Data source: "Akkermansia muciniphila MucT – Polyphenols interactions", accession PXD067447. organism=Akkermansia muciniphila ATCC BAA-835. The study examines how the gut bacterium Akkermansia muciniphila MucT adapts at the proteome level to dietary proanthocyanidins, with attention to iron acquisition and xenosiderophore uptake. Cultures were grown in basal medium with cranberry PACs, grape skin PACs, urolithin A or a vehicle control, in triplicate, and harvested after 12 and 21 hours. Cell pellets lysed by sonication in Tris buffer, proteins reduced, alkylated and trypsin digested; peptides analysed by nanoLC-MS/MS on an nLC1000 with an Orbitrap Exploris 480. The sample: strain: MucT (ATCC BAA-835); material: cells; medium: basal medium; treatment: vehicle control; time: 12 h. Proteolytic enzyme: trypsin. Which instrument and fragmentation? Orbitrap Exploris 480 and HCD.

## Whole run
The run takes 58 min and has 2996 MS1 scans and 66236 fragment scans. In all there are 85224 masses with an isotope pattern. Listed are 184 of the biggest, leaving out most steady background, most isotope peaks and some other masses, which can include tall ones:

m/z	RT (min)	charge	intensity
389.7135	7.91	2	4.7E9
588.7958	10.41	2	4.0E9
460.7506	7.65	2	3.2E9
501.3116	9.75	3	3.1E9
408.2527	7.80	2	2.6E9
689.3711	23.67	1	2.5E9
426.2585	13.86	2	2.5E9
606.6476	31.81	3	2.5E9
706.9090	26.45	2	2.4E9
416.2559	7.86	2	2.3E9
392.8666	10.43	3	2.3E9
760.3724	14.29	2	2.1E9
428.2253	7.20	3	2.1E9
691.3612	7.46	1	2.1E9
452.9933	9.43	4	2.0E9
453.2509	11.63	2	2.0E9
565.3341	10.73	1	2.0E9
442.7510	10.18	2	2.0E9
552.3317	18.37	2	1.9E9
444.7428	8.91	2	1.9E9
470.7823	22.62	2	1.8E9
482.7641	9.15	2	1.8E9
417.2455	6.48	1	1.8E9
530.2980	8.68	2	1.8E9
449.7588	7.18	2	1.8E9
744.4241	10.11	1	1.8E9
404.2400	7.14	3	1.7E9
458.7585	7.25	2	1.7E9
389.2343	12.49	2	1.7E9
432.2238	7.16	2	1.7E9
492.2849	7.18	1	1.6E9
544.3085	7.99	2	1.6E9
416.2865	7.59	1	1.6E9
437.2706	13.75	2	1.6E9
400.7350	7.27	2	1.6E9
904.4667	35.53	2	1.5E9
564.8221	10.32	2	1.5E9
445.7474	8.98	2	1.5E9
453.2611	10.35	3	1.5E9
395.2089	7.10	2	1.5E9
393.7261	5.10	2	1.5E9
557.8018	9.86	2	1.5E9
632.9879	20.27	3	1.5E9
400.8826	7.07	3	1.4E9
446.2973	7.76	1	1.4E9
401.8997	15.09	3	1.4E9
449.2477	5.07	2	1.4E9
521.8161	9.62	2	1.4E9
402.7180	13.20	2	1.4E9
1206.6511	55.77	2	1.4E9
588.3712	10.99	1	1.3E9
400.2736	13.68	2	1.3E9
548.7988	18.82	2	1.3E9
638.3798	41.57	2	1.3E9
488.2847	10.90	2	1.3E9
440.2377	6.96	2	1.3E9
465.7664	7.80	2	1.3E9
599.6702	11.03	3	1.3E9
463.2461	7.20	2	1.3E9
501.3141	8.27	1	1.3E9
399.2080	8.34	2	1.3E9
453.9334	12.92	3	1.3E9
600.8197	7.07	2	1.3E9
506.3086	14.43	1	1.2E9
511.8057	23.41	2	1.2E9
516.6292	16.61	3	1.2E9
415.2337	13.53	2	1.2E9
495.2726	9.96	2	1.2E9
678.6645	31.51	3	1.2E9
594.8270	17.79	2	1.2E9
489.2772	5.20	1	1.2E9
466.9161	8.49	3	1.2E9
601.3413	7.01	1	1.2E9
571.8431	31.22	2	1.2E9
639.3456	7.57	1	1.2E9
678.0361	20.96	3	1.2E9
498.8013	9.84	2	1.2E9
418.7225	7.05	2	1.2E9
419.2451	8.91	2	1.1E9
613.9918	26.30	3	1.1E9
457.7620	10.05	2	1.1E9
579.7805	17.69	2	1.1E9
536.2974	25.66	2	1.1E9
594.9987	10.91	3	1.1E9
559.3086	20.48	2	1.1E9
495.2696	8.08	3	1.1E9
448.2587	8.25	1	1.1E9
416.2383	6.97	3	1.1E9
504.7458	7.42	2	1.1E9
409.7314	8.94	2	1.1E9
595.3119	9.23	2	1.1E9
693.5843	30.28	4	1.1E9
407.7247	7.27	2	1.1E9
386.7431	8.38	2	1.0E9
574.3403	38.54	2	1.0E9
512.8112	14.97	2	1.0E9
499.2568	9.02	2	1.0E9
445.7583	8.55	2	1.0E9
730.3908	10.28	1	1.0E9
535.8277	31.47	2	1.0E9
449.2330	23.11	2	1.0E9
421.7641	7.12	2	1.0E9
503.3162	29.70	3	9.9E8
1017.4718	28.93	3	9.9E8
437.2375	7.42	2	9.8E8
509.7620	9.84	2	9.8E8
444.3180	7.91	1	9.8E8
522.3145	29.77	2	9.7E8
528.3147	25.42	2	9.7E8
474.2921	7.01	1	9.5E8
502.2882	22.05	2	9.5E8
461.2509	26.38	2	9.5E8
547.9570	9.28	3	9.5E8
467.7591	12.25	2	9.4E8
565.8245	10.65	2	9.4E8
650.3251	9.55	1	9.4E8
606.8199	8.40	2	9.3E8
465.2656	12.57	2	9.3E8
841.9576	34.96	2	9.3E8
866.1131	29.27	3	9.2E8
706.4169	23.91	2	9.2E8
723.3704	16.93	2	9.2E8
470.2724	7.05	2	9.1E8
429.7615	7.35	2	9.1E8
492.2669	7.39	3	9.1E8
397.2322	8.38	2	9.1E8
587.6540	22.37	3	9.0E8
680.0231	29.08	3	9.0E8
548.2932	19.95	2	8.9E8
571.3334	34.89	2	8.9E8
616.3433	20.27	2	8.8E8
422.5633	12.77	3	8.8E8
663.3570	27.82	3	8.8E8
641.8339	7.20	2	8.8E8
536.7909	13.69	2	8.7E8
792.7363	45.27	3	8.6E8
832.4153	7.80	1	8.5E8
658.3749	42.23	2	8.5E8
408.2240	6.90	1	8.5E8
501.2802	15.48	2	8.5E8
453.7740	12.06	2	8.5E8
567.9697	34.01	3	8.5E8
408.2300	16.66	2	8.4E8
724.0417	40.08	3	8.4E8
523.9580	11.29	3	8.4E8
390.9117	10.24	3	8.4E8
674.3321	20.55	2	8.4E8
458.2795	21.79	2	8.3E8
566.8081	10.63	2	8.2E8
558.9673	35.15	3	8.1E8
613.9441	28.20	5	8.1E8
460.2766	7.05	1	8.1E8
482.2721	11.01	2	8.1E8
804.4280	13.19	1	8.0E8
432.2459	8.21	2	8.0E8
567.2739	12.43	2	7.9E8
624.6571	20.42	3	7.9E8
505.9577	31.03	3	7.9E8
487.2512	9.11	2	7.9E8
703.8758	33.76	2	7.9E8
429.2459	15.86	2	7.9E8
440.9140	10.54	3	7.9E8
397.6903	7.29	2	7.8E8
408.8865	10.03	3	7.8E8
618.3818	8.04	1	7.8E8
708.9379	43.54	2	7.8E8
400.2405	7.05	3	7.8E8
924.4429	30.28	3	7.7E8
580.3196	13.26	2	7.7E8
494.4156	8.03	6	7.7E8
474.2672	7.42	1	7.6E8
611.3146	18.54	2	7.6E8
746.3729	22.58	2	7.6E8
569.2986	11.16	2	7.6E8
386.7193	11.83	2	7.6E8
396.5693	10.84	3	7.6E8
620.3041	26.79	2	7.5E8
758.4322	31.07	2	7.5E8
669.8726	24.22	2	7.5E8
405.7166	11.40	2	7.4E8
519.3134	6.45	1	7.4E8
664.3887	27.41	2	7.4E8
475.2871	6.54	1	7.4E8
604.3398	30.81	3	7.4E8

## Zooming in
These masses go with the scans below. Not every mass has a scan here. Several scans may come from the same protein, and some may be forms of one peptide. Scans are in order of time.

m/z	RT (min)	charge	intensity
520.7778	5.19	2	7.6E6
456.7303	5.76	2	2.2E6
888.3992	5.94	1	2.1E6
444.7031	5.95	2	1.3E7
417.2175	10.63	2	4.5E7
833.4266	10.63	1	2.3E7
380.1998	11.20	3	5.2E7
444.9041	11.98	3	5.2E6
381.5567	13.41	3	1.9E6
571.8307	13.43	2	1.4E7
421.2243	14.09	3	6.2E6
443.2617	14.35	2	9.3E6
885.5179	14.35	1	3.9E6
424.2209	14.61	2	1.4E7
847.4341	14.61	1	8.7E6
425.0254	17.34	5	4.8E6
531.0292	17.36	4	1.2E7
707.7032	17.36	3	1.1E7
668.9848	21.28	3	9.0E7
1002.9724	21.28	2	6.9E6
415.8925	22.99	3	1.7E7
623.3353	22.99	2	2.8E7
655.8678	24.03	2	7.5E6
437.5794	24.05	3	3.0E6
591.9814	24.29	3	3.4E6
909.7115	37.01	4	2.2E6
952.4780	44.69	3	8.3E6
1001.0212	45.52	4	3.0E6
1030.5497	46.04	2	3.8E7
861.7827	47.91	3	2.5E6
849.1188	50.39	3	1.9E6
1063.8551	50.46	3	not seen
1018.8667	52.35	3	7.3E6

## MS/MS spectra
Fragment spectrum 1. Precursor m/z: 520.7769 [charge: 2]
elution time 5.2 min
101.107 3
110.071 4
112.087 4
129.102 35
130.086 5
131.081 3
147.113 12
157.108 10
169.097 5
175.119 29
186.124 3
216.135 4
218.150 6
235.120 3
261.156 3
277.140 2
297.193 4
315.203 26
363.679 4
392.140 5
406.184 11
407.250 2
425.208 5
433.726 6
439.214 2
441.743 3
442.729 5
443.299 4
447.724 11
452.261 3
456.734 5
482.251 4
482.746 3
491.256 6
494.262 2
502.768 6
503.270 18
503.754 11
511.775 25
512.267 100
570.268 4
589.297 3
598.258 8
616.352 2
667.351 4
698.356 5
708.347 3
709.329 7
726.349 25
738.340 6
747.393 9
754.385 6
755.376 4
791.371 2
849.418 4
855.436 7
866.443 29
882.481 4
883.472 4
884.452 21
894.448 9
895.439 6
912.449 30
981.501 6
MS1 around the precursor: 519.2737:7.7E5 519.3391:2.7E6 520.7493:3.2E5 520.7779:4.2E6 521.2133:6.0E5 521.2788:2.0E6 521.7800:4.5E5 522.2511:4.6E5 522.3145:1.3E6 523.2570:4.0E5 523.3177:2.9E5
ID: KGTSTNHPAK
Confidence: very high, 99%
Matched peaks:
mz,ion
101.107,a1
110.071,immonium H
129.102,y1-H2O
130.086,y1-NH3
147.113,y1
169.097,b2-NH3
186.124,b2
218.150,y2
235.120,int HP
297.193,y3-H2O
315.203,y3
363.679,b7^2+
439.214,b9-NH3^2+
447.724,b9^2+
452.261,y4
456.734,y9^2+
511.775,parent-H2O^2+
512.267,parent-NH3^2+
589.297,b6
667.351,y6
698.356,a7
708.347,b7-H2O
709.329,b7-NH3
726.349,b7
754.385,y7
855.436,y8
866.443,a9
894.448,b9
912.449,y9

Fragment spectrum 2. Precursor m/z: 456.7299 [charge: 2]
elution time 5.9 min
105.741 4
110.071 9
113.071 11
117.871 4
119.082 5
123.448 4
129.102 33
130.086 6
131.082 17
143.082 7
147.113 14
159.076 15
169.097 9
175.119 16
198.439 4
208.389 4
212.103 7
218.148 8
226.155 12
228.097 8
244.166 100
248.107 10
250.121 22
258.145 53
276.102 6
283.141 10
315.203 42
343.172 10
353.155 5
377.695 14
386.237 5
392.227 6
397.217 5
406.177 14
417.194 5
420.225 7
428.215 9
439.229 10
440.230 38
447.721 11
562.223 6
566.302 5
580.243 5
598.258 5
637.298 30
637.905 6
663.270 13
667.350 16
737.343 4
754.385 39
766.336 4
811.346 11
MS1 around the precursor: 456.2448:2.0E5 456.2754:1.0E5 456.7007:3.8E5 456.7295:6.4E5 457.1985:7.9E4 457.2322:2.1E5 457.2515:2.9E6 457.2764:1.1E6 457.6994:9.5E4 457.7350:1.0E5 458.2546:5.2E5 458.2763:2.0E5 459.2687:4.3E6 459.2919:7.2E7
Compared with scan 1, the neutral mass is about 128.09 Da lighter. Recurring here: scan 1's y1, y2, y3, y6 and y7. Moved by the same mass: that scan's b7 to 598.258 (b6 here), b9 to 766.336 (b8 here).
ID: GTSTNHPAK
Confidence: very high, 99%
Matched peaks:
mz,ion
110.071,immonium H
129.102,y1-H2O
130.086,y1-NH3
131.082,a2
147.113,y1
159.076,b2
218.148,y2
228.097,b3-H2O
315.203,y3
353.155,int TNH
377.695,y7^2+
428.215,y8^2+
447.721,parent-H2O^2+
566.302,y5
580.243,b6-H2O
598.258,b6
667.350,y6
754.385,y7
766.336,b8

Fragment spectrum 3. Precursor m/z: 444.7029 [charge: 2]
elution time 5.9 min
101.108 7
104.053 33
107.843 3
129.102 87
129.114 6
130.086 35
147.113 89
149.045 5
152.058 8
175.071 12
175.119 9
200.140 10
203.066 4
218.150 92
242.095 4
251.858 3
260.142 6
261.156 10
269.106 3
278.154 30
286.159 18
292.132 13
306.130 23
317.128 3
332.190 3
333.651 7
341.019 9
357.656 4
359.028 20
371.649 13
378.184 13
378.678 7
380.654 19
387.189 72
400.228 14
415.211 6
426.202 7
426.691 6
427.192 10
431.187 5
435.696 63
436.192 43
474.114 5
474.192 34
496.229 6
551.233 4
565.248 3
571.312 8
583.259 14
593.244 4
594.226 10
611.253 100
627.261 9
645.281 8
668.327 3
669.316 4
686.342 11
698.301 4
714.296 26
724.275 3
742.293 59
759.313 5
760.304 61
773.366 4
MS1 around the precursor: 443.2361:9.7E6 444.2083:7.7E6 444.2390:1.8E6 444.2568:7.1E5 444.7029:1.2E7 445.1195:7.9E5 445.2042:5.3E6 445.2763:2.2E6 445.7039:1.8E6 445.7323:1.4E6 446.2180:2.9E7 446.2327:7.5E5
ID: DSDRHMK
Confidence: very high, 99%
Matched peaks:
mz,ion
101.108,immonium K
104.053,immonium M
129.102,y1-H2O
129.114,immonium R
130.086,y1-NH3
147.113,y1
175.071,a2
203.066,b2
260.142,y2-H2O
269.106,int HM
278.154,y2
286.159,y4^2+
306.130,b5^2+
371.649,b6^2+
378.184,y6-H2O^2+
378.678,y6-NH3^2+
387.189,y6^2+
415.211,y3
435.696,parent-H2O^2+
436.192,parent-NH3^2+
474.192,b4
496.229,int SDRH
571.312,y4
583.259,a5
593.244,b5-H2O
594.226,b5-NH3
611.253,b5
668.327,y5-H2O
669.316,y5-NH3
686.342,y5
714.296,a6
724.275,b6-H2O
742.293,b6
773.366,y6

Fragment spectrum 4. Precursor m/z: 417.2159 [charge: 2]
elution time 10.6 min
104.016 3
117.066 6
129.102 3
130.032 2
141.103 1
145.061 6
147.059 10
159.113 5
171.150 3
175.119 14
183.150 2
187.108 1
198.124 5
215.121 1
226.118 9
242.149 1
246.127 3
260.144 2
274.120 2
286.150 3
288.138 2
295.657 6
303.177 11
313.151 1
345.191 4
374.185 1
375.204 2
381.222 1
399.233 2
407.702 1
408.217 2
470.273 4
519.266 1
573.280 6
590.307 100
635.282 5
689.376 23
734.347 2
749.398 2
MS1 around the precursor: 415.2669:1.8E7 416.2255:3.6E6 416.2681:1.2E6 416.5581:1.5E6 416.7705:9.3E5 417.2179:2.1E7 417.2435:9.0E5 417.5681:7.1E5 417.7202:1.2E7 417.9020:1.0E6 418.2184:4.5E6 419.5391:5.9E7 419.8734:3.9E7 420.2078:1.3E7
ID: VVEMEAR
Confidence: high, 90%
Matched peaks:
mz,ion
171.150,a2
175.119,y1
375.204,y3
635.282,y5
734.347,y6

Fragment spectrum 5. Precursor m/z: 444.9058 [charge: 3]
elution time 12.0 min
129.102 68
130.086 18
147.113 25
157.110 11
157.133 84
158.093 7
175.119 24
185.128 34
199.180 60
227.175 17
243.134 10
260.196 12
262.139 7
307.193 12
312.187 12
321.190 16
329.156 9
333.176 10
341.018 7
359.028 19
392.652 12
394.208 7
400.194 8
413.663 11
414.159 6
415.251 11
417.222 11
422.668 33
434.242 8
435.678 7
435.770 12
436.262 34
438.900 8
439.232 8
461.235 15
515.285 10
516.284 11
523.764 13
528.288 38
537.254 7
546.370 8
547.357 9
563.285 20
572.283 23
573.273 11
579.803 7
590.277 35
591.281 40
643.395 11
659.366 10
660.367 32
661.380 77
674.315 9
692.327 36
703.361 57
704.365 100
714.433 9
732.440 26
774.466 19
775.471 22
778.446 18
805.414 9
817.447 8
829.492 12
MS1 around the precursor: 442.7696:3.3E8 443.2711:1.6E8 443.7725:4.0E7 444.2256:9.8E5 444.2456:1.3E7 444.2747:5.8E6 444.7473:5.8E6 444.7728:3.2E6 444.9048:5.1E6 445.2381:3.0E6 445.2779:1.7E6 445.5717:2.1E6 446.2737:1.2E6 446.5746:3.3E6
ID: GDRAKLEEC(+71.04)LK
Confidence: high, 90%
Matched peaks:
mz,ion
129.102,y1-H2O
130.086,y1-NH3
147.113,y1
260.196,y2
312.187,b6-H2O^2+
321.190,b6^2+
329.156,b3
394.208,y6-H2O^2+
400.194,b4
434.242,y3
438.900,parent-H2O^3+
439.232,parent-H2O^3+ M+1
528.288,b5
537.254,b9^2+
563.285,y4
674.315,y5-H2O
692.327,y5
805.414,y6

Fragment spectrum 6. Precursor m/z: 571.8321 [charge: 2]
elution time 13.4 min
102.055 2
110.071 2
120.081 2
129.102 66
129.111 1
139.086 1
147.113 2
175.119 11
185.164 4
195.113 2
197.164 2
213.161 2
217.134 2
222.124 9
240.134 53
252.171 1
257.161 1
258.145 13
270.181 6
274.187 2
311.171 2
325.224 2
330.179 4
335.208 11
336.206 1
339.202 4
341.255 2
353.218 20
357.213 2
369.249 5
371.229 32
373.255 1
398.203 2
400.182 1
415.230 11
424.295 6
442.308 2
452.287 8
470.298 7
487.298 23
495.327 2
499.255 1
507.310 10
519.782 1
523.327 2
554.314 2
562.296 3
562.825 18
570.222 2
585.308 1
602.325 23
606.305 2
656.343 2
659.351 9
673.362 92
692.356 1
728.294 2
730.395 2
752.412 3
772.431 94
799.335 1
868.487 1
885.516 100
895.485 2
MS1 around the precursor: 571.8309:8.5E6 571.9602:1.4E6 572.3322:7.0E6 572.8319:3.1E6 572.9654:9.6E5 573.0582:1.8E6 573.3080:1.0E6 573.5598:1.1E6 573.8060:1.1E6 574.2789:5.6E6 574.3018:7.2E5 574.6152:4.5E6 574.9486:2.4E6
ID: EKLVADNVVR
Confidence: very high, 99%
Matched peaks:
mz,ion
102.055,a1
175.119,y1
185.164,int LV-CO
213.161,int LV
240.134,b2-H2O
257.161,y2-NH3
258.145,b2
274.187,y2
341.255,int KLV
353.218,b3-H2O
371.229,b3
373.255,y3
400.182,int VADN
452.287,b4-H2O
470.298,b4
487.298,y4
507.310,y9^2+
523.327,b5-H2O
562.825,parent-H2O^2+
602.325,y5
673.362,y6
772.431,y7
868.487,y8-NH3
885.516,y8

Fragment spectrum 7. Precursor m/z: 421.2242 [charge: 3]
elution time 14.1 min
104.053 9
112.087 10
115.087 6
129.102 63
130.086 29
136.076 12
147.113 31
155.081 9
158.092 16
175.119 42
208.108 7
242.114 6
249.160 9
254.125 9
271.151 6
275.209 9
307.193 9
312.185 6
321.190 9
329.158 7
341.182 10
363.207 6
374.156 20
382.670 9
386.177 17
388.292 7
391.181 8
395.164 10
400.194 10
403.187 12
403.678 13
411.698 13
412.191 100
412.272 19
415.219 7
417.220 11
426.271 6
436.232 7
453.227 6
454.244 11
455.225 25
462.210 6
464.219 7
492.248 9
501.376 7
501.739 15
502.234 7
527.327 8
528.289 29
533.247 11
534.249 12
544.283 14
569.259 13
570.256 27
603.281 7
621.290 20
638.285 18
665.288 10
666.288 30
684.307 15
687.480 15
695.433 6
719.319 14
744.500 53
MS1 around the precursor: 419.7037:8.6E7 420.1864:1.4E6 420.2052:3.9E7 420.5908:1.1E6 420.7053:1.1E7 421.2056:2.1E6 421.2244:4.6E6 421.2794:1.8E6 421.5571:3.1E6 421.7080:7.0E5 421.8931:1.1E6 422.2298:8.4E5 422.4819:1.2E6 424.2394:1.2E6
Against scan 5, this peptide measures about 71.04 Da lighter. Shared peaks include that scan's b3, b4, b5, b6^2+ and y1. Shifted by that mass, divided by the ion's charge: scan 5's b9^2+ to 501.739, y3 to 363.207, y4 to 492.248, y5 to 621.290.
ID: GDRAKLEECLK
Confidence: very high, 99%
Matched peaks:
mz,ion
112.087,immonium R-NH3
129.102,y1-H2O
130.086,y1-NH3
147.113,y1
312.185,b6-H2O^2+
321.190,b6^2+
329.158,b3
363.207,y3
400.194,b4
415.219,parent-H2O^3+
492.248,y4
501.739,b9^2+
528.289,b5
603.281,y5-H2O
621.290,y5

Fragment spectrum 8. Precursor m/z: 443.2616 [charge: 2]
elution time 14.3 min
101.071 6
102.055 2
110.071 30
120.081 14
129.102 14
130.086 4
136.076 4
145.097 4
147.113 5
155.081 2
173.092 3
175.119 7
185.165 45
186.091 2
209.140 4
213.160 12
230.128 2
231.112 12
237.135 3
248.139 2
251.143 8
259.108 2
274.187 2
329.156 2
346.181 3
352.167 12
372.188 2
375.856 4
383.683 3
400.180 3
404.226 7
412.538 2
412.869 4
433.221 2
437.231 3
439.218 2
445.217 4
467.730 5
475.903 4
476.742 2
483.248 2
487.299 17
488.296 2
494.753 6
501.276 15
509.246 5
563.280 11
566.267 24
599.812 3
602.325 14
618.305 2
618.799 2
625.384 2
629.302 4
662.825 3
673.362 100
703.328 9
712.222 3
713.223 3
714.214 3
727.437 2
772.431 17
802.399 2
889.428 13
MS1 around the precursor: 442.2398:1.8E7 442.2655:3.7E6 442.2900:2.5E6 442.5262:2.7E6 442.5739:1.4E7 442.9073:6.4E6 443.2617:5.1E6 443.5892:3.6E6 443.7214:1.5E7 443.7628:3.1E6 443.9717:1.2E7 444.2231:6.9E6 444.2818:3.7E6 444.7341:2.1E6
Compared with scan 6, the neutral mass is about 257.14 Da lighter. The peaks in common include that scan's y1, y2, y4, y5, y6 and y7. Shifted by that mass: that scan's b4 to 213.160 (b2 here).
ID: LVADNVVR
Confidence: very high, 99%
Matched peaks:
mz,ion
175.119,y1
185.165,a2
213.160,b2
274.187,y2
400.180,int VADN
487.299,y4
602.325,y5
673.362,y6
772.431,y7
Probably mixed in: QFATAQHVSVHGYNGR/4 at m/z 443.72, with y3 346.181, y4 509.246, y5 566.267, y6 703.328, y7 802.399, y8 889.428

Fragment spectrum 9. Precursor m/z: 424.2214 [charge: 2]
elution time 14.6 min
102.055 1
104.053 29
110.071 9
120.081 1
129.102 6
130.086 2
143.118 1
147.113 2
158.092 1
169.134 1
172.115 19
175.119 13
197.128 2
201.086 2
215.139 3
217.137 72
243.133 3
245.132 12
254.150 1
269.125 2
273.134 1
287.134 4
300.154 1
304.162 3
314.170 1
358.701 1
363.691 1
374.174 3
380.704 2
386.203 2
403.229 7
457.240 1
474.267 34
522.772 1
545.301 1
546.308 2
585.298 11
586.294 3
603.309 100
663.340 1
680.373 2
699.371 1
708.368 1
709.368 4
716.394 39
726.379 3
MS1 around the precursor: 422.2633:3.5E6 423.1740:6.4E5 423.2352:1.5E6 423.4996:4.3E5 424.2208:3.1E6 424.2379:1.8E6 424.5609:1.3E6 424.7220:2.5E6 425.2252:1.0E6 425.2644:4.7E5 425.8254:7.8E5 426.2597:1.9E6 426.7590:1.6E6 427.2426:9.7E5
ID: MLEAVER
Confidence: very high, 99%
Matched peaks:
mz,ion
102.055,immonium E
104.053,immonium M
158.092,y1-NH3
175.119,y1
201.086,int EA
215.139,int LE-CO
217.137,a2
243.133,int LE
245.132,b2
287.134,y2-NH3
300.154,int EAV
304.162,y2
314.170,int LEA
358.701,y6^2+
374.174,b3
386.203,y3-NH3
403.229,y3
457.240,y4-NH3
474.267,y4
585.298,y5-H2O
603.309,y5
699.371,y6-NH3
716.394,y6

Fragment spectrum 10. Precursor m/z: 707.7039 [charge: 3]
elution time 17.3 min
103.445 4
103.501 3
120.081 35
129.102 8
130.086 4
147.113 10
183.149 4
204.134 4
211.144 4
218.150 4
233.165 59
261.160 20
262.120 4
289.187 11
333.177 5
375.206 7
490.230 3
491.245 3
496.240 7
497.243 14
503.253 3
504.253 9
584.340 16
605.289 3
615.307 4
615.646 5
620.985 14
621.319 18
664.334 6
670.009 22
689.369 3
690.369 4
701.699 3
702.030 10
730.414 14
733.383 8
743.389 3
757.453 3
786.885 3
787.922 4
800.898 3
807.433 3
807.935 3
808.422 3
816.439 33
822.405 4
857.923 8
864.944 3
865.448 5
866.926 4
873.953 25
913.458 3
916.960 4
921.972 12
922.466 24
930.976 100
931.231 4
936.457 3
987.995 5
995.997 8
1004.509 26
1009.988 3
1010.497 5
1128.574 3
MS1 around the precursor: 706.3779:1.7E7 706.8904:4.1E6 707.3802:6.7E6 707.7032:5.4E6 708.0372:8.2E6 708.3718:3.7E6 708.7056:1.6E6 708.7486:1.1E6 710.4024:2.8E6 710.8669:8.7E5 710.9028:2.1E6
ID: LFNDGDTKLRLDKNSDAAK
Confidence: very high, 99%
Matched peaks:
mz,ion
120.081,immonium F
129.102,y1-H2O
130.086,y1-NH3
147.113,y1
218.150,y2
233.165,a2
261.160,b2
262.120,int FN
289.187,y3
375.206,b3
490.230,b4
491.245,y5
605.289,y6
620.985,y17^3+
621.319,y17^3+ M+1
670.009,y18^3+
701.699,parent-H2O^3+
702.030,parent-NH3^3+
730.414,y13^2+
733.383,y7
787.922,y14^2+
816.439,y15^2+
864.944,y16-H2O^2+
865.448,y16-H2O^2+ M+1
873.953,y16^2+
916.960,b16^2+
921.972,y17-H2O^2+
922.466,y17-NH3^2+
930.976,y17^2+
987.995,b18^2+
995.997,y18-NH3^2+
1004.509,b9

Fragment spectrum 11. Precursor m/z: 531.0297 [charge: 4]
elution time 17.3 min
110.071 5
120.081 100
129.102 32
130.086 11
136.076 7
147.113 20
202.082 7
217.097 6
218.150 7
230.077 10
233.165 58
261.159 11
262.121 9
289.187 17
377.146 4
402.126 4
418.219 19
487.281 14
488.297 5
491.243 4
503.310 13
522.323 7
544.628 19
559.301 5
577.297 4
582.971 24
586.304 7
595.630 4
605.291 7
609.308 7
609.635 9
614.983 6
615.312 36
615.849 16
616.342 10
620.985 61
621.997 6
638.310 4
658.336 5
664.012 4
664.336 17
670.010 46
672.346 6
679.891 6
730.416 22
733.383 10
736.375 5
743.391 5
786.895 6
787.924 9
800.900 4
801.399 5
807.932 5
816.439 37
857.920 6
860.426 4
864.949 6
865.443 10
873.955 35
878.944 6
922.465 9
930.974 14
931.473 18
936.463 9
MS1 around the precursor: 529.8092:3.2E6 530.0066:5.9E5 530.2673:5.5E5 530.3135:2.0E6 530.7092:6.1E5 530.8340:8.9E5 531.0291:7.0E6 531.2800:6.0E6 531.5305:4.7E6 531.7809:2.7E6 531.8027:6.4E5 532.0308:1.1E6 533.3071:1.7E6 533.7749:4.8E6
The same neutral mass as scan 10, in a different charge state and at about the same time. Recurring here: that scan's y7, y13^2+, y14^2+, y15^2+, y16^2+, y17^2+, y17^3+ and y18^3+.
ID: LFNDGDTKLRLDKNSDAAK
Confidence: very high, 99%
Matched peaks:
mz,ion
120.081,immonium F
129.102,y1-H2O
130.086,y1-NH3
147.113,y1
202.082,int NS
218.150,y2
230.077,int ND
233.165,a2
261.159,b2
262.121,int FN
289.187,y3
377.146,int FND
402.126,int NDGD
487.281,y13^3+
491.243,y5
544.628,y15^3+
559.301,y10^2+
582.971,y16^3+
605.291,y6
615.849,y11^2+
620.985,y17^3+
670.010,y18^3+
679.891,y12^2+
730.416,y13^2+
733.383,y7
787.924,y14^2+
807.932,y15-NH3^2+
816.439,y15^2+
864.949,y16-H2O^2+
865.443,y16-NH3^2+
873.955,y16^2+
922.465,y17-NH3^2+
930.974,y17^2+
931.473,y17^2+ M+1

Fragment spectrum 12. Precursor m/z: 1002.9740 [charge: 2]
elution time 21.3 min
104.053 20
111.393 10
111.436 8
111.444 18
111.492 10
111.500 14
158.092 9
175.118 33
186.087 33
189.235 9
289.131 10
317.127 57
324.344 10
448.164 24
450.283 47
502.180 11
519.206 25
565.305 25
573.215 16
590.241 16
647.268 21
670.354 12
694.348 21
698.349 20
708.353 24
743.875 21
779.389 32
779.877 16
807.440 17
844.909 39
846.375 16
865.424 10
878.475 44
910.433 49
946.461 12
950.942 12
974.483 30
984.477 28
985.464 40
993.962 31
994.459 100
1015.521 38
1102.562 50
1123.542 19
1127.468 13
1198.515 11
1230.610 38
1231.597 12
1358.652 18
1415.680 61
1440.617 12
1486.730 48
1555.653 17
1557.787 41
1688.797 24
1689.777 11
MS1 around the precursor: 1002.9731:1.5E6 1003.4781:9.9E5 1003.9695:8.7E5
ID: NAMMAAGQQSHALEDFKR
Confidence: very high, 99%
Matched peaks:
mz,ion
104.053,immonium M
158.092,a2
175.118,y1
186.087,b2
289.131,a3
317.127,b3
448.164,b4
450.283,y3
502.180,b5-NH3
519.206,b5
565.305,y4
573.215,b6-NH3
590.241,b6
647.268,b7
694.348,y5
708.353,y12^2+
743.875,y13^2+
779.389,y14^2+
807.440,y6
844.909,y15^2+
878.475,y7
910.433,y16^2+
993.962,parent-H2O^2+
994.459,parent-NH3^2+
1015.521,y8
1102.562,y9
1127.468,b11
1198.515,b12
1230.610,y10
1415.680,y12
1440.617,b14
1486.730,y13
1555.653,b15
1557.787,y14
1688.797,y15

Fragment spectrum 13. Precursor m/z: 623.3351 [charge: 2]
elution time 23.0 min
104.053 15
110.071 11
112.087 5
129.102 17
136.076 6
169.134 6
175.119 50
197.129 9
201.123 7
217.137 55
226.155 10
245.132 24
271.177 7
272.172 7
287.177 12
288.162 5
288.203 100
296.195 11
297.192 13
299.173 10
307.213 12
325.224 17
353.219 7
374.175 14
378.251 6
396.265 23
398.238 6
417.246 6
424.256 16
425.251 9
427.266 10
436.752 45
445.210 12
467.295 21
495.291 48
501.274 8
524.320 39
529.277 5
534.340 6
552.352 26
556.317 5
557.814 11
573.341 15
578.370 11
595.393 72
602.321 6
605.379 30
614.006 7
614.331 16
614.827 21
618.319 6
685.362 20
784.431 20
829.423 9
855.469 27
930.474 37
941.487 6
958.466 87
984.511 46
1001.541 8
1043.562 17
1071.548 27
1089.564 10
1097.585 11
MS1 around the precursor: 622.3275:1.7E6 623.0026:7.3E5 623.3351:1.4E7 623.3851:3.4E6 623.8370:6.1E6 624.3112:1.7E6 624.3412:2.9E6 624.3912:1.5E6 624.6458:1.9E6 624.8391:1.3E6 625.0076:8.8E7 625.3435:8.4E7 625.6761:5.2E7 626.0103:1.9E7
Relative to scan 9, the neutral mass is about 398.23 Da heavier. Recurring here: that scan's b2, b3 and y1. Shifted by that mass, divided by the ion's charge: scan 9's y5 to 1001.541 (y8 here), y6^2+ to 557.814 (y9^2+ here).
ID: MLEAVEREIR
Confidence: very high, 99%
Matched peaks:
mz,ion
104.053,immonium M
112.087,immonium R-NH3
175.119,y1
217.137,a2
245.132,b2
271.177,y2-NH3
288.203,y2
374.175,b3
417.246,y3
436.752,y7^2+
445.210,b4
501.274,y8^2+
556.317,y4-NH3
557.814,y9^2+
573.341,y4
614.331,parent-H2O^2+
614.827,parent-NH3^2+
685.362,y5-NH3
784.431,y6-NH3
829.423,b7
855.469,y7-NH3
930.474,a8
958.466,b8
984.511,y8-NH3
1001.541,y8
1043.562,a9
1071.548,b9
1097.585,y9-NH3

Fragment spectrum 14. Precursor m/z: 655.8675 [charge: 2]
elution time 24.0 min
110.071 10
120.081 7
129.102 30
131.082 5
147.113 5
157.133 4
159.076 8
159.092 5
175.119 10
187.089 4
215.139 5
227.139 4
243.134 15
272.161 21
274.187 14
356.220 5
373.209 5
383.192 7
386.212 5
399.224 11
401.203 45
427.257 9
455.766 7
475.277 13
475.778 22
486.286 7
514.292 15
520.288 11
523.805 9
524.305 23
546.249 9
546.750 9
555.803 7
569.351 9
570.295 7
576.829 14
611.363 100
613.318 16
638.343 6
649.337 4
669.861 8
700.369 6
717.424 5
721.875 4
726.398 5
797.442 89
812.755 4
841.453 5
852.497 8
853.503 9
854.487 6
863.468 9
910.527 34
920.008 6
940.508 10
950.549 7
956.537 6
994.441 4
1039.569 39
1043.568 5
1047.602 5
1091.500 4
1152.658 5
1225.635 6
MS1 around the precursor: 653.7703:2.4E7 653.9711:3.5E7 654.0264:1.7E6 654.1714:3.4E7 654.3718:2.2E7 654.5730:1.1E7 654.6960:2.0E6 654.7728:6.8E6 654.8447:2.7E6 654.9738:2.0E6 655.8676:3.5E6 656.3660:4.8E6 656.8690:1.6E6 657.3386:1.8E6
ID: SAIEIWPKNPR
Confidence: very high, 99%
Matched peaks:
mz,ion
131.082,a2
159.076,b2
159.092,immonium W
175.119,y1
215.139,int IE-CO
243.134,int IE
272.161,b3
356.220,int IEI
373.209,a4
383.192,b4-H2O
386.212,y3
399.224,y6^2+
401.203,b4
427.257,int AIEI
455.766,y7^2+
514.292,b5
520.288,b9^2+
576.829,y9^2+
611.363,y5
700.369,b6
797.442,y6
910.527,y7
1039.569,b9
1152.658,y9

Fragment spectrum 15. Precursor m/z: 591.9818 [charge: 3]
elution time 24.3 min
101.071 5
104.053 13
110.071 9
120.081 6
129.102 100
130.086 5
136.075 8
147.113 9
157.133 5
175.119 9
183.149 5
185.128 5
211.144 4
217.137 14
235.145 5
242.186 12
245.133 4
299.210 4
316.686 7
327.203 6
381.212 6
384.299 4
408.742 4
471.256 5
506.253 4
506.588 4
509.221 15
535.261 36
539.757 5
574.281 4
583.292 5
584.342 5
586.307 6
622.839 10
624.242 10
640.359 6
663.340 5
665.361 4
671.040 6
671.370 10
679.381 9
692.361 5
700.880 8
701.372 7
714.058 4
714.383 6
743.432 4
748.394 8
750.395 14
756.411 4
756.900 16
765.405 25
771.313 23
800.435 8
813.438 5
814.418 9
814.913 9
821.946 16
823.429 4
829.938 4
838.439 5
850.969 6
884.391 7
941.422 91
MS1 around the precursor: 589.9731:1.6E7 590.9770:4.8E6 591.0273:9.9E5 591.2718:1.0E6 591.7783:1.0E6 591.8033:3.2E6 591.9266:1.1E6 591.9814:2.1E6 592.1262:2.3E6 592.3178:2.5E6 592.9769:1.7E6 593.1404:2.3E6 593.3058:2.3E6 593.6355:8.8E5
Compared with scan 13, the neutral mass is about 528.27 Da heavier. Recurring here: scan 13's b2. Moved by the same mass, divided by the ion's charge: scan 13's y7^2+ to 700.880 (y12^2+ here), y8^2+ to 765.405 (y13^2+ here), y9^2+ to 821.946 (y14^2+ here).
ID: MLEAVEREIRSNAQK
Confidence: very high, 99%
Matched peaks:
mz,ion
101.071,immonium Q
104.053,immonium M
129.102,y1-H2O
130.086,y1-NH3
147.113,y1
217.137,a2
245.133,b2
408.742,y7^2+
586.307,parent-NH3^3+
665.361,y11^2+
692.361,y12-NH3^2+
700.880,y12^2+
750.395,b13^2+
756.411,y13-H2O^2+
756.900,y13-NH3^2+
765.405,y13^2+
813.438,y14-NH3^2+
814.418,b14^2+
814.913,b14^2+ M+1
821.946,y14^2+
941.422,b8-NH3

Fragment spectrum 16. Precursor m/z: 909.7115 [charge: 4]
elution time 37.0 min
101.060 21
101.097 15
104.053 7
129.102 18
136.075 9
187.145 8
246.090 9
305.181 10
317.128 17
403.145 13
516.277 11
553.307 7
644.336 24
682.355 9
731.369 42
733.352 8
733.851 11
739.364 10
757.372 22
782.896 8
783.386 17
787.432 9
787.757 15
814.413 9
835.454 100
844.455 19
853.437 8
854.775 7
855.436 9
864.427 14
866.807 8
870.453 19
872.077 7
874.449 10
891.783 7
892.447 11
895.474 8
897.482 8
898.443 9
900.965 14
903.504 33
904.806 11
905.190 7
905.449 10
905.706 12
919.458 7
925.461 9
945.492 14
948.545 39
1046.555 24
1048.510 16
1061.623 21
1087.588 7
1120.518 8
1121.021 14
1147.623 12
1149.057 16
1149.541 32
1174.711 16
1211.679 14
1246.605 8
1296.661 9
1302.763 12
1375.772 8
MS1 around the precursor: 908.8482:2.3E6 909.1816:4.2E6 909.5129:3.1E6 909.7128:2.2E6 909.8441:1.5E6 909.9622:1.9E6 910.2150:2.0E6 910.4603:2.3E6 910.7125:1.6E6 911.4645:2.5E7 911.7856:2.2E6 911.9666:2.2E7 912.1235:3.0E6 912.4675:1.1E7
ID: MLEAVEREIRSNAQKMSLMESGVTTISGAPSGQK
Confidence: low, 60%
Matched peaks:
mz,ion
104.053,immonium M
129.102,y1-H2O
516.277,y5
644.336,y7
731.369,y8
814.413,b14^2+
844.455,y9
905.449,parent-NH3^4+
905.706,parent-NH3^4+ M+1
945.492,y10
1046.555,y11
1296.661,b11-H2O

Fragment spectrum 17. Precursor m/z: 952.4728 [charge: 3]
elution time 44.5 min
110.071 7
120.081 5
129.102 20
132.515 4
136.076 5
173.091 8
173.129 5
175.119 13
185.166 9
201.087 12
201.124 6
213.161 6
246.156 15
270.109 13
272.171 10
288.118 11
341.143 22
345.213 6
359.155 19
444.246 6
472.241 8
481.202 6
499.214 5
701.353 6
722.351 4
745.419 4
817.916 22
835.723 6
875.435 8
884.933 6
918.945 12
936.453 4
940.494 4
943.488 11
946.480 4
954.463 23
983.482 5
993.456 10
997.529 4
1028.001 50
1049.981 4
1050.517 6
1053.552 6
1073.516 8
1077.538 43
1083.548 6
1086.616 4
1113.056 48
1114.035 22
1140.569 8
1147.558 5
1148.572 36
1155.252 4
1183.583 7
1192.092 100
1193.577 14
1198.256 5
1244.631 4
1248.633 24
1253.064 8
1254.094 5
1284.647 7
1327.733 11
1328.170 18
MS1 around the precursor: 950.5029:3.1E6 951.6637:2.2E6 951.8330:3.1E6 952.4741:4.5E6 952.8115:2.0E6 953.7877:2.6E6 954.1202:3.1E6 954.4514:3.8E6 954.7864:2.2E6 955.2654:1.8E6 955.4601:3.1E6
ID: AESAISAAVFASDAYISQGQEALARGDR picked at isotope +1
Confidence: very high, 99%
Matched peaks:
mz,ion
120.081,immonium F
136.076,immonium Y
173.091,a2
173.129,int IS-CO
175.119,y1
201.087,b2
201.124,int IS
270.109,b3-H2O
288.118,b3
341.143,b4-H2O
359.155,b4
444.246,y8^2+
472.241,b5
701.353,b8
817.916,y15^2+
875.435,y16^2+
918.945,y17^2+
954.463,y18^2+
997.529,y9-H2O
1028.001,y19^2+
1077.538,y20^2+
1113.056,y21^2+
1148.572,y22^2+
1183.583,y11-NH3
1192.092,y23^2+
1248.633,y24^2+

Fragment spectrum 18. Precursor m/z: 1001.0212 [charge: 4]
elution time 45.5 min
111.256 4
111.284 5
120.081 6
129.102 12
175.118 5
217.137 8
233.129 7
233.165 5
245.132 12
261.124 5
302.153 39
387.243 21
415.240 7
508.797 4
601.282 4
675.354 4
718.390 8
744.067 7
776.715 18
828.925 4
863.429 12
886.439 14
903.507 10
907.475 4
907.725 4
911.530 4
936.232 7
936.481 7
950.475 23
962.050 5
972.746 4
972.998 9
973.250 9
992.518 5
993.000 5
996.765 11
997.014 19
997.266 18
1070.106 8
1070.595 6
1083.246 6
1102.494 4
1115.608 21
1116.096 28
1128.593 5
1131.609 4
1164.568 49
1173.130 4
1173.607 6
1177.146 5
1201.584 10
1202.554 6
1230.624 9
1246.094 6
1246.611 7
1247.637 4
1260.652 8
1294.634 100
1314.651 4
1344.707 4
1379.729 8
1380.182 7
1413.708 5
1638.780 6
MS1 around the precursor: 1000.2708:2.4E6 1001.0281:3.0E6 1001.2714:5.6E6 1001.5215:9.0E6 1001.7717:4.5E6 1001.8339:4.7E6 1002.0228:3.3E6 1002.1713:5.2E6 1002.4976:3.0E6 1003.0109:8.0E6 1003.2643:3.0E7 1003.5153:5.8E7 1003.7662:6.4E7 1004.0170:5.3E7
ID: IFDNQHEFAVLVKDDPELQKQFVEDLGKMAVIER
Confidence: high, 90%
Matched peaks:
mz,ion
120.081,immonium F
175.118,y1
233.165,a2
302.153,int MAV
415.240,y7-NH3^2+
508.797,y9^2+
601.282,b10^2+
718.390,y6
744.067,y19^3+
828.925,b14^2+
886.439,b15^2+
903.507,y8
972.746,y33^4+
972.998,y33^4+ M+1
973.250,y33^4+ M+2
996.765,parent-NH3^4+
997.014,parent-NH3^4+ M+1
997.266,parent-NH3^4+ M+2
1102.494,b9
1115.608,y19^2+
1128.593,y29^3+
1131.609,y10
1173.130,y20^2+
1201.584,b10
1230.624,y21^2+
1247.637,y32^3+
1260.652,y11
1314.651,b11
1413.708,b12

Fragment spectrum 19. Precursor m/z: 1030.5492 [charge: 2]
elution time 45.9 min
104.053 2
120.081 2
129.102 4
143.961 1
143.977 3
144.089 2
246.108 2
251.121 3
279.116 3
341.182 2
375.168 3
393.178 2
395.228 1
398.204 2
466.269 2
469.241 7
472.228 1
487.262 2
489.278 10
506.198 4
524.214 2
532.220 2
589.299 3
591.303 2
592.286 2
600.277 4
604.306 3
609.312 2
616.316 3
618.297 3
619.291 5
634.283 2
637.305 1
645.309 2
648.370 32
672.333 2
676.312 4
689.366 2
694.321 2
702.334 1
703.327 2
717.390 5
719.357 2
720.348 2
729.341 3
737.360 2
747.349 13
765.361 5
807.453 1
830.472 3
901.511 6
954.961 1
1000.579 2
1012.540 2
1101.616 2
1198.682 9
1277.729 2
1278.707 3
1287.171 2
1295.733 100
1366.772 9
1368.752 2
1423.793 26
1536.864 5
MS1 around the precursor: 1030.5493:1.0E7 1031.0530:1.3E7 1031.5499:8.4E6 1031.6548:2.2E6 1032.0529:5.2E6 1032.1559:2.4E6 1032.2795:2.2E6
ID: MFSGTLGAPPTVAILDNLSR
Confidence: very high, 99%
Matched peaks:
mz,ion
104.053,immonium M
120.081,immonium F
246.108,int SGT
251.121,a2
279.116,b2
393.178,int FSGT
395.228,int PPTV
466.269,int PPTVA
489.278,y4
524.214,b5
604.306,y5
619.291,b6-H2O
637.305,b6
648.370,y12^2+
676.312,b7-H2O
694.321,b7
717.390,y6
747.349,b8-H2O
765.361,b8
830.472,y7
901.511,y8
1000.579,y9
1198.682,y11
1277.729,y12-H2O
1278.707,y12-NH3
1295.733,y12
1366.772,y13
1423.793,y14
1536.864,y15

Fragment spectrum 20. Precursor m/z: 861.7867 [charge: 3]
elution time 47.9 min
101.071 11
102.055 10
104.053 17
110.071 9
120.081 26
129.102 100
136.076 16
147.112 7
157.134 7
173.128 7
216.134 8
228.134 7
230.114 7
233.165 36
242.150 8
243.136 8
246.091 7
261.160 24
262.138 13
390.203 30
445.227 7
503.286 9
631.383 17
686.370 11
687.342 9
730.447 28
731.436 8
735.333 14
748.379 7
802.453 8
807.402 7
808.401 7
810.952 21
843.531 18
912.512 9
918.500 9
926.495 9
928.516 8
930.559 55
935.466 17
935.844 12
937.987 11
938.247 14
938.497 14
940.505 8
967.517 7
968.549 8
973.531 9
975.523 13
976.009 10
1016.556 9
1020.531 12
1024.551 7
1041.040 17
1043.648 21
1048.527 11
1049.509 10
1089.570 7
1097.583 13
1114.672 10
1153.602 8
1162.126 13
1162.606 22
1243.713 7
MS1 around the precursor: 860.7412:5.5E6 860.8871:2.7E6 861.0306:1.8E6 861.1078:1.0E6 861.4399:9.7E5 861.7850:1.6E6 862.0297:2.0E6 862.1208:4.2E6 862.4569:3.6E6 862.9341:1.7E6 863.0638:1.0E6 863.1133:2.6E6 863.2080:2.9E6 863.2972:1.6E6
ID: LFELMNGKDYEEALSLVENLKK
Confidence: very high, 99%
Matched peaks:
mz,ion
102.055,immonium E
104.053,immonium M
120.081,immonium F
129.102,y1-H2O
136.076,immonium Y
147.112,y1
228.134,int NL
233.165,a2
243.136,int EL
246.091,int MN
261.160,b2
390.203,b3
503.286,b4
631.383,y5
730.447,y6
735.333,b12^2+
748.379,b6
843.531,y7
918.500,y16^2+
930.559,y8
975.523,y17^2+
1041.040,y18^2+
1043.648,y9
1048.527,b9
1097.583,y19^2+
1114.672,y10
1153.602,y20-NH3^2+
1243.713,y11

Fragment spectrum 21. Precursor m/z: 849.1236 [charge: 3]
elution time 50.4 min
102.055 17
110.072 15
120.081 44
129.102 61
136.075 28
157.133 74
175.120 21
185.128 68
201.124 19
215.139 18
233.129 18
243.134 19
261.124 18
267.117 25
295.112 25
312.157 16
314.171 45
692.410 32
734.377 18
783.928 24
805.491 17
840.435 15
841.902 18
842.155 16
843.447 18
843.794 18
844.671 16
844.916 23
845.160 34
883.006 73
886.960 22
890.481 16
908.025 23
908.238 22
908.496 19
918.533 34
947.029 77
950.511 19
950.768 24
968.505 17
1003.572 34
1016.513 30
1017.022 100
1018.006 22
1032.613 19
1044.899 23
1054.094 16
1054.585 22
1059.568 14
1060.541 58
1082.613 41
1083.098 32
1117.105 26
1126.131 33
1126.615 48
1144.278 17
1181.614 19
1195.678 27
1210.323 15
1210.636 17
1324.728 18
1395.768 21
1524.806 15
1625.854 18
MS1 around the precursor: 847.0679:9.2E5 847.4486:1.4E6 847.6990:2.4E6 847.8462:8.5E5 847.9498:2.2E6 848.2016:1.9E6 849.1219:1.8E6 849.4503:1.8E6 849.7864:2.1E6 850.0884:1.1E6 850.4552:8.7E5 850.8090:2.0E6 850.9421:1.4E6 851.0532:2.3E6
ID: M(+15.99)FSGTLGAPPTVAILDNLSRELAR
Confidence: high, 90%
Matched peaks:
mz,ion
102.055,immonium E
120.081,immonium F
175.120,y1
267.117,a2
295.112,b2
314.171,int ELA
843.447,parent-NH3^3+
883.006,y16^2+
918.533,y17^2+
947.029,y18^2+
1003.572,y19^2+
1054.094,y20^2+
1082.613,y21^2+
1117.105,y22-H2O^2+
1126.131,y22^2+

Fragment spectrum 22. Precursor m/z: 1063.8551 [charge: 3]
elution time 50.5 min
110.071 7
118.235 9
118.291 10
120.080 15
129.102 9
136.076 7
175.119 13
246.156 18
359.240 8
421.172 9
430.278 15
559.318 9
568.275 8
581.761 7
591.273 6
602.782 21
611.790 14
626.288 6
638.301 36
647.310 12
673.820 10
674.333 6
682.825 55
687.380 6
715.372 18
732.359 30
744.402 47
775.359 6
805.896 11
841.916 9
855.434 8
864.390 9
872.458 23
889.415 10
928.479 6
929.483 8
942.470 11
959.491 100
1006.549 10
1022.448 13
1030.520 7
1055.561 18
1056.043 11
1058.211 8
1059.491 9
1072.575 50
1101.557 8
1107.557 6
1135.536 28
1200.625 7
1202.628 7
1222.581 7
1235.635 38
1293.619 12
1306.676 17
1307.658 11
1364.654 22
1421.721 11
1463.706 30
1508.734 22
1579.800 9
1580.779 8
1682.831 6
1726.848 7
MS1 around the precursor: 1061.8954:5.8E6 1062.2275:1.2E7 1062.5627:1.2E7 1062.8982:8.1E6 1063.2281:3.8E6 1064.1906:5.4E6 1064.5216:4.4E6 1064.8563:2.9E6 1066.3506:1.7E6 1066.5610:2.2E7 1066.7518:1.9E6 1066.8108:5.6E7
ID: DFSTGRAESAISAAVFASDAYISQGQEALAR
Confidence: very high, 99%
Matched peaks:
mz,ion
120.080,immonium F
136.076,immonium Y
175.119,y1
246.156,y2
359.240,y3
421.172,int FASD
430.278,y4
559.318,y5
568.275,b11^2+
602.782,b12-H2O^2+
611.790,b12^2+
638.301,b13-H2O^2+
647.310,b13^2+
673.820,b14-H2O^2+
682.825,b14^2+
687.380,y6
732.359,b15^2+
744.402,y7
805.896,b16^2+
855.434,y8-NH3
864.390,b8
872.458,y8
942.470,y9-NH3
959.491,y9
1022.448,b10
1055.561,y10-NH3
1059.491,b21^2+
1072.575,y10
1135.536,b11
1222.581,b12
1235.635,y11
1293.619,b13
1306.676,y12
1364.654,b14
1421.721,y13
1463.706,b15
1508.734,y14
1726.848,y16

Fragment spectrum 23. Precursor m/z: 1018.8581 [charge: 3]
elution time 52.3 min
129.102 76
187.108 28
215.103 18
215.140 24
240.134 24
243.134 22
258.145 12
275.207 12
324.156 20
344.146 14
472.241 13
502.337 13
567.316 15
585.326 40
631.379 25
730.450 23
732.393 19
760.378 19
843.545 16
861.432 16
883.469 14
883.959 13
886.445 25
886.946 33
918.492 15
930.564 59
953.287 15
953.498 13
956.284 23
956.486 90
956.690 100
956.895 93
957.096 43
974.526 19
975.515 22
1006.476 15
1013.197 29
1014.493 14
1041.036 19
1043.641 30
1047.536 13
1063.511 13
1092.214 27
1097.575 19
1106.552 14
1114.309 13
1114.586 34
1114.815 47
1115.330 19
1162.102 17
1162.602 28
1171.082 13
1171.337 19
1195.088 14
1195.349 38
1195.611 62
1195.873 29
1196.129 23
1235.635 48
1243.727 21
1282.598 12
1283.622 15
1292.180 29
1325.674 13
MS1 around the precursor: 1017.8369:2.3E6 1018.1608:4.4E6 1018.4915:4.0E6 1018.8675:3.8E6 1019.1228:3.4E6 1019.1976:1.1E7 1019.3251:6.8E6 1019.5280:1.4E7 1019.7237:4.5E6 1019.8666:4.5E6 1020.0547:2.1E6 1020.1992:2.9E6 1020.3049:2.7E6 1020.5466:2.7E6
Compared with scan 20, the neutral mass is about 471.21 Da heavier. The peaks in common include scan 20's y6, y8, y9, y11, y16^2+, y17^2+, y18^2+ and y19^2+. Shifted by that mass: that scan's b3 to 861.432 (b7 here).
ID: DVEKLFELMNGKDYEEALSLVENLKK
Confidence: very high, 99%
Matched peaks:
mz,ion
129.102,y1-H2O
187.108,a2
215.103,b2
275.207,y2
344.146,b3
472.241,b4
502.337,y4
567.316,b5-H2O
585.326,b5
631.379,y5
730.450,y6
732.393,b6
760.378,b13^2+
861.432,b7
918.492,y16^2+
930.564,y8
974.526,b8
975.515,y17^2+
1006.476,b17^2+
1013.197,parent-NH3^3+
1041.036,y18^2+
1043.641,y9
1097.575,y19^2+
1162.102,y20^2+
1162.602,y20^2+ M+1
1235.635,y21^2+
1243.727,y11
1292.180,y22^2+

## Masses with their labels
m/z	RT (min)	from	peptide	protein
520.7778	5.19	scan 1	KGTSTNHPAK	Tetratricopeptide repeat protein (B2UQR2)
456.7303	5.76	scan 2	GTSTNHPAK	Tetratricopeptide repeat protein (B2UQR2)
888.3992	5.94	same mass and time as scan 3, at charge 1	DSDRHMK	Tetratricopeptide repeat protein (B2UQR2)
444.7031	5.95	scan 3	DSDRHMK	Tetratricopeptide repeat protein (B2UQR2)
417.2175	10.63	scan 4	VVEMEAR	Tetratricopeptide repeat protein (B2UQR2)
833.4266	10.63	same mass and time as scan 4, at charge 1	VVEMEAR	Tetratricopeptide repeat protein (B2UQR2)
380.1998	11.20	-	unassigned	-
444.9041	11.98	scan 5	GDRAKLEEC(+71.04)LK	Tetratricopeptide repeat protein (B2UQR2)
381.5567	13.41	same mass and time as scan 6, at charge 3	EKLVADNVVR	Tetratricopeptide repeat protein (B2UQR2)
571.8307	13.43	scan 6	EKLVADNVVR	Tetratricopeptide repeat protein (B2UQR2)
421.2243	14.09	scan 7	GDRAKLEECLK	Tetratricopeptide repeat protein (B2UQR2)
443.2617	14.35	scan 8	LVADNVVR	Tetratricopeptide repeat protein (B2UQR2)
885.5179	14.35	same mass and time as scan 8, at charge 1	LVADNVVR	Tetratricopeptide repeat protein (B2UQR2)
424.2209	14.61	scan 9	MLEAVER	Tetratricopeptide repeat protein (B2UQR2)
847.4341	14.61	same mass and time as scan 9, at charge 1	MLEAVER	Tetratricopeptide repeat protein (B2UQR2)
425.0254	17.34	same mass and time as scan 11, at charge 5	LFNDGDTKLRLDKNSDAAK	Tetratricopeptide repeat protein (B2UQR2)
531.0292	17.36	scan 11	LFNDGDTKLRLDKNSDAAK	Tetratricopeptide repeat protein (B2UQR2)
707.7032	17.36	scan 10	LFNDGDTKLRLDKNSDAAK	Tetratricopeptide repeat protein (B2UQR2)
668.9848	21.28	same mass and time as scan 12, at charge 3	NAMMAAGQQSHALEDFKR	Tetratricopeptide repeat protein (B2UQR2)
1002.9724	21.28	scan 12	NAMMAAGQQSHALEDFKR	Tetratricopeptide repeat protein (B2UQR2)
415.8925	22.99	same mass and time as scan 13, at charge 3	MLEAVEREIR	Tetratricopeptide repeat protein (B2UQR2)
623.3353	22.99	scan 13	MLEAVEREIR	Tetratricopeptide repeat protein (B2UQR2)
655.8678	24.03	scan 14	SAIEIWPKNPR	Tetratricopeptide repeat protein (B2UQR2)
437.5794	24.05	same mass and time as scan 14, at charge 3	SAIEIWPKNPR	Tetratricopeptide repeat protein (B2UQR2)
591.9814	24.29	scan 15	MLEAVEREIRSNAQK	Tetratricopeptide repeat protein (B2UQR2)
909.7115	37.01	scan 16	MLEAVEREIRSNAQKMSLMESGVTTISGAPSGQK (uncertain)	Tetratricopeptide repeat protein (B2UQR2), if the peptide is right
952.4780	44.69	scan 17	AESAISAAVFASDAYISQGQEALARGDR picked at isotope +1	Tetratricopeptide repeat protein (B2UQR2)
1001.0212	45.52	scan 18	IFDNQHEFAVLVKDDPELQKQFVEDLGKMAVIER	Tetratricopeptide repeat protein (B2UQR2)
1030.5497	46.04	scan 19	MFSGTLGAPPTVAILDNLSR	Tetratricopeptide repeat protein (B2UQR2)
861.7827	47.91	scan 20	LFELMNGKDYEEALSLVENLKK	Tetratricopeptide repeat protein (B2UQR2)
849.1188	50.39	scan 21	M(+15.99)FSGTLGAPPTVAILDNLSRELAR	Tetratricopeptide repeat protein (B2UQR2)
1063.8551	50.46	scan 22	DFSTGRAESAISAAVFASDAYISQGQEALAR	Tetratricopeptide repeat protein (B2UQR2)
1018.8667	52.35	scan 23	DVEKLFELMNGKDYEEALSLVENLKK	Tetratricopeptide repeat protein (B2UQR2)

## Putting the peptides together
- Scans 1, 2, 3, 4, 5, 6, 7, 8, 9, 10, 11, 12, 13, 14, 15, 17, 18, 19, 20, 21, 22 and 23: 20 peptides of Tetratricopeptide repeat protein (Amuc_0965, B2UQR2). These scans cover residues 117-126, 168-182, 205-214, 226-232, 277-326, 374-399, 403-455, 461-478 and 488-521 of its 624 residues. Scan 16 may belong here too.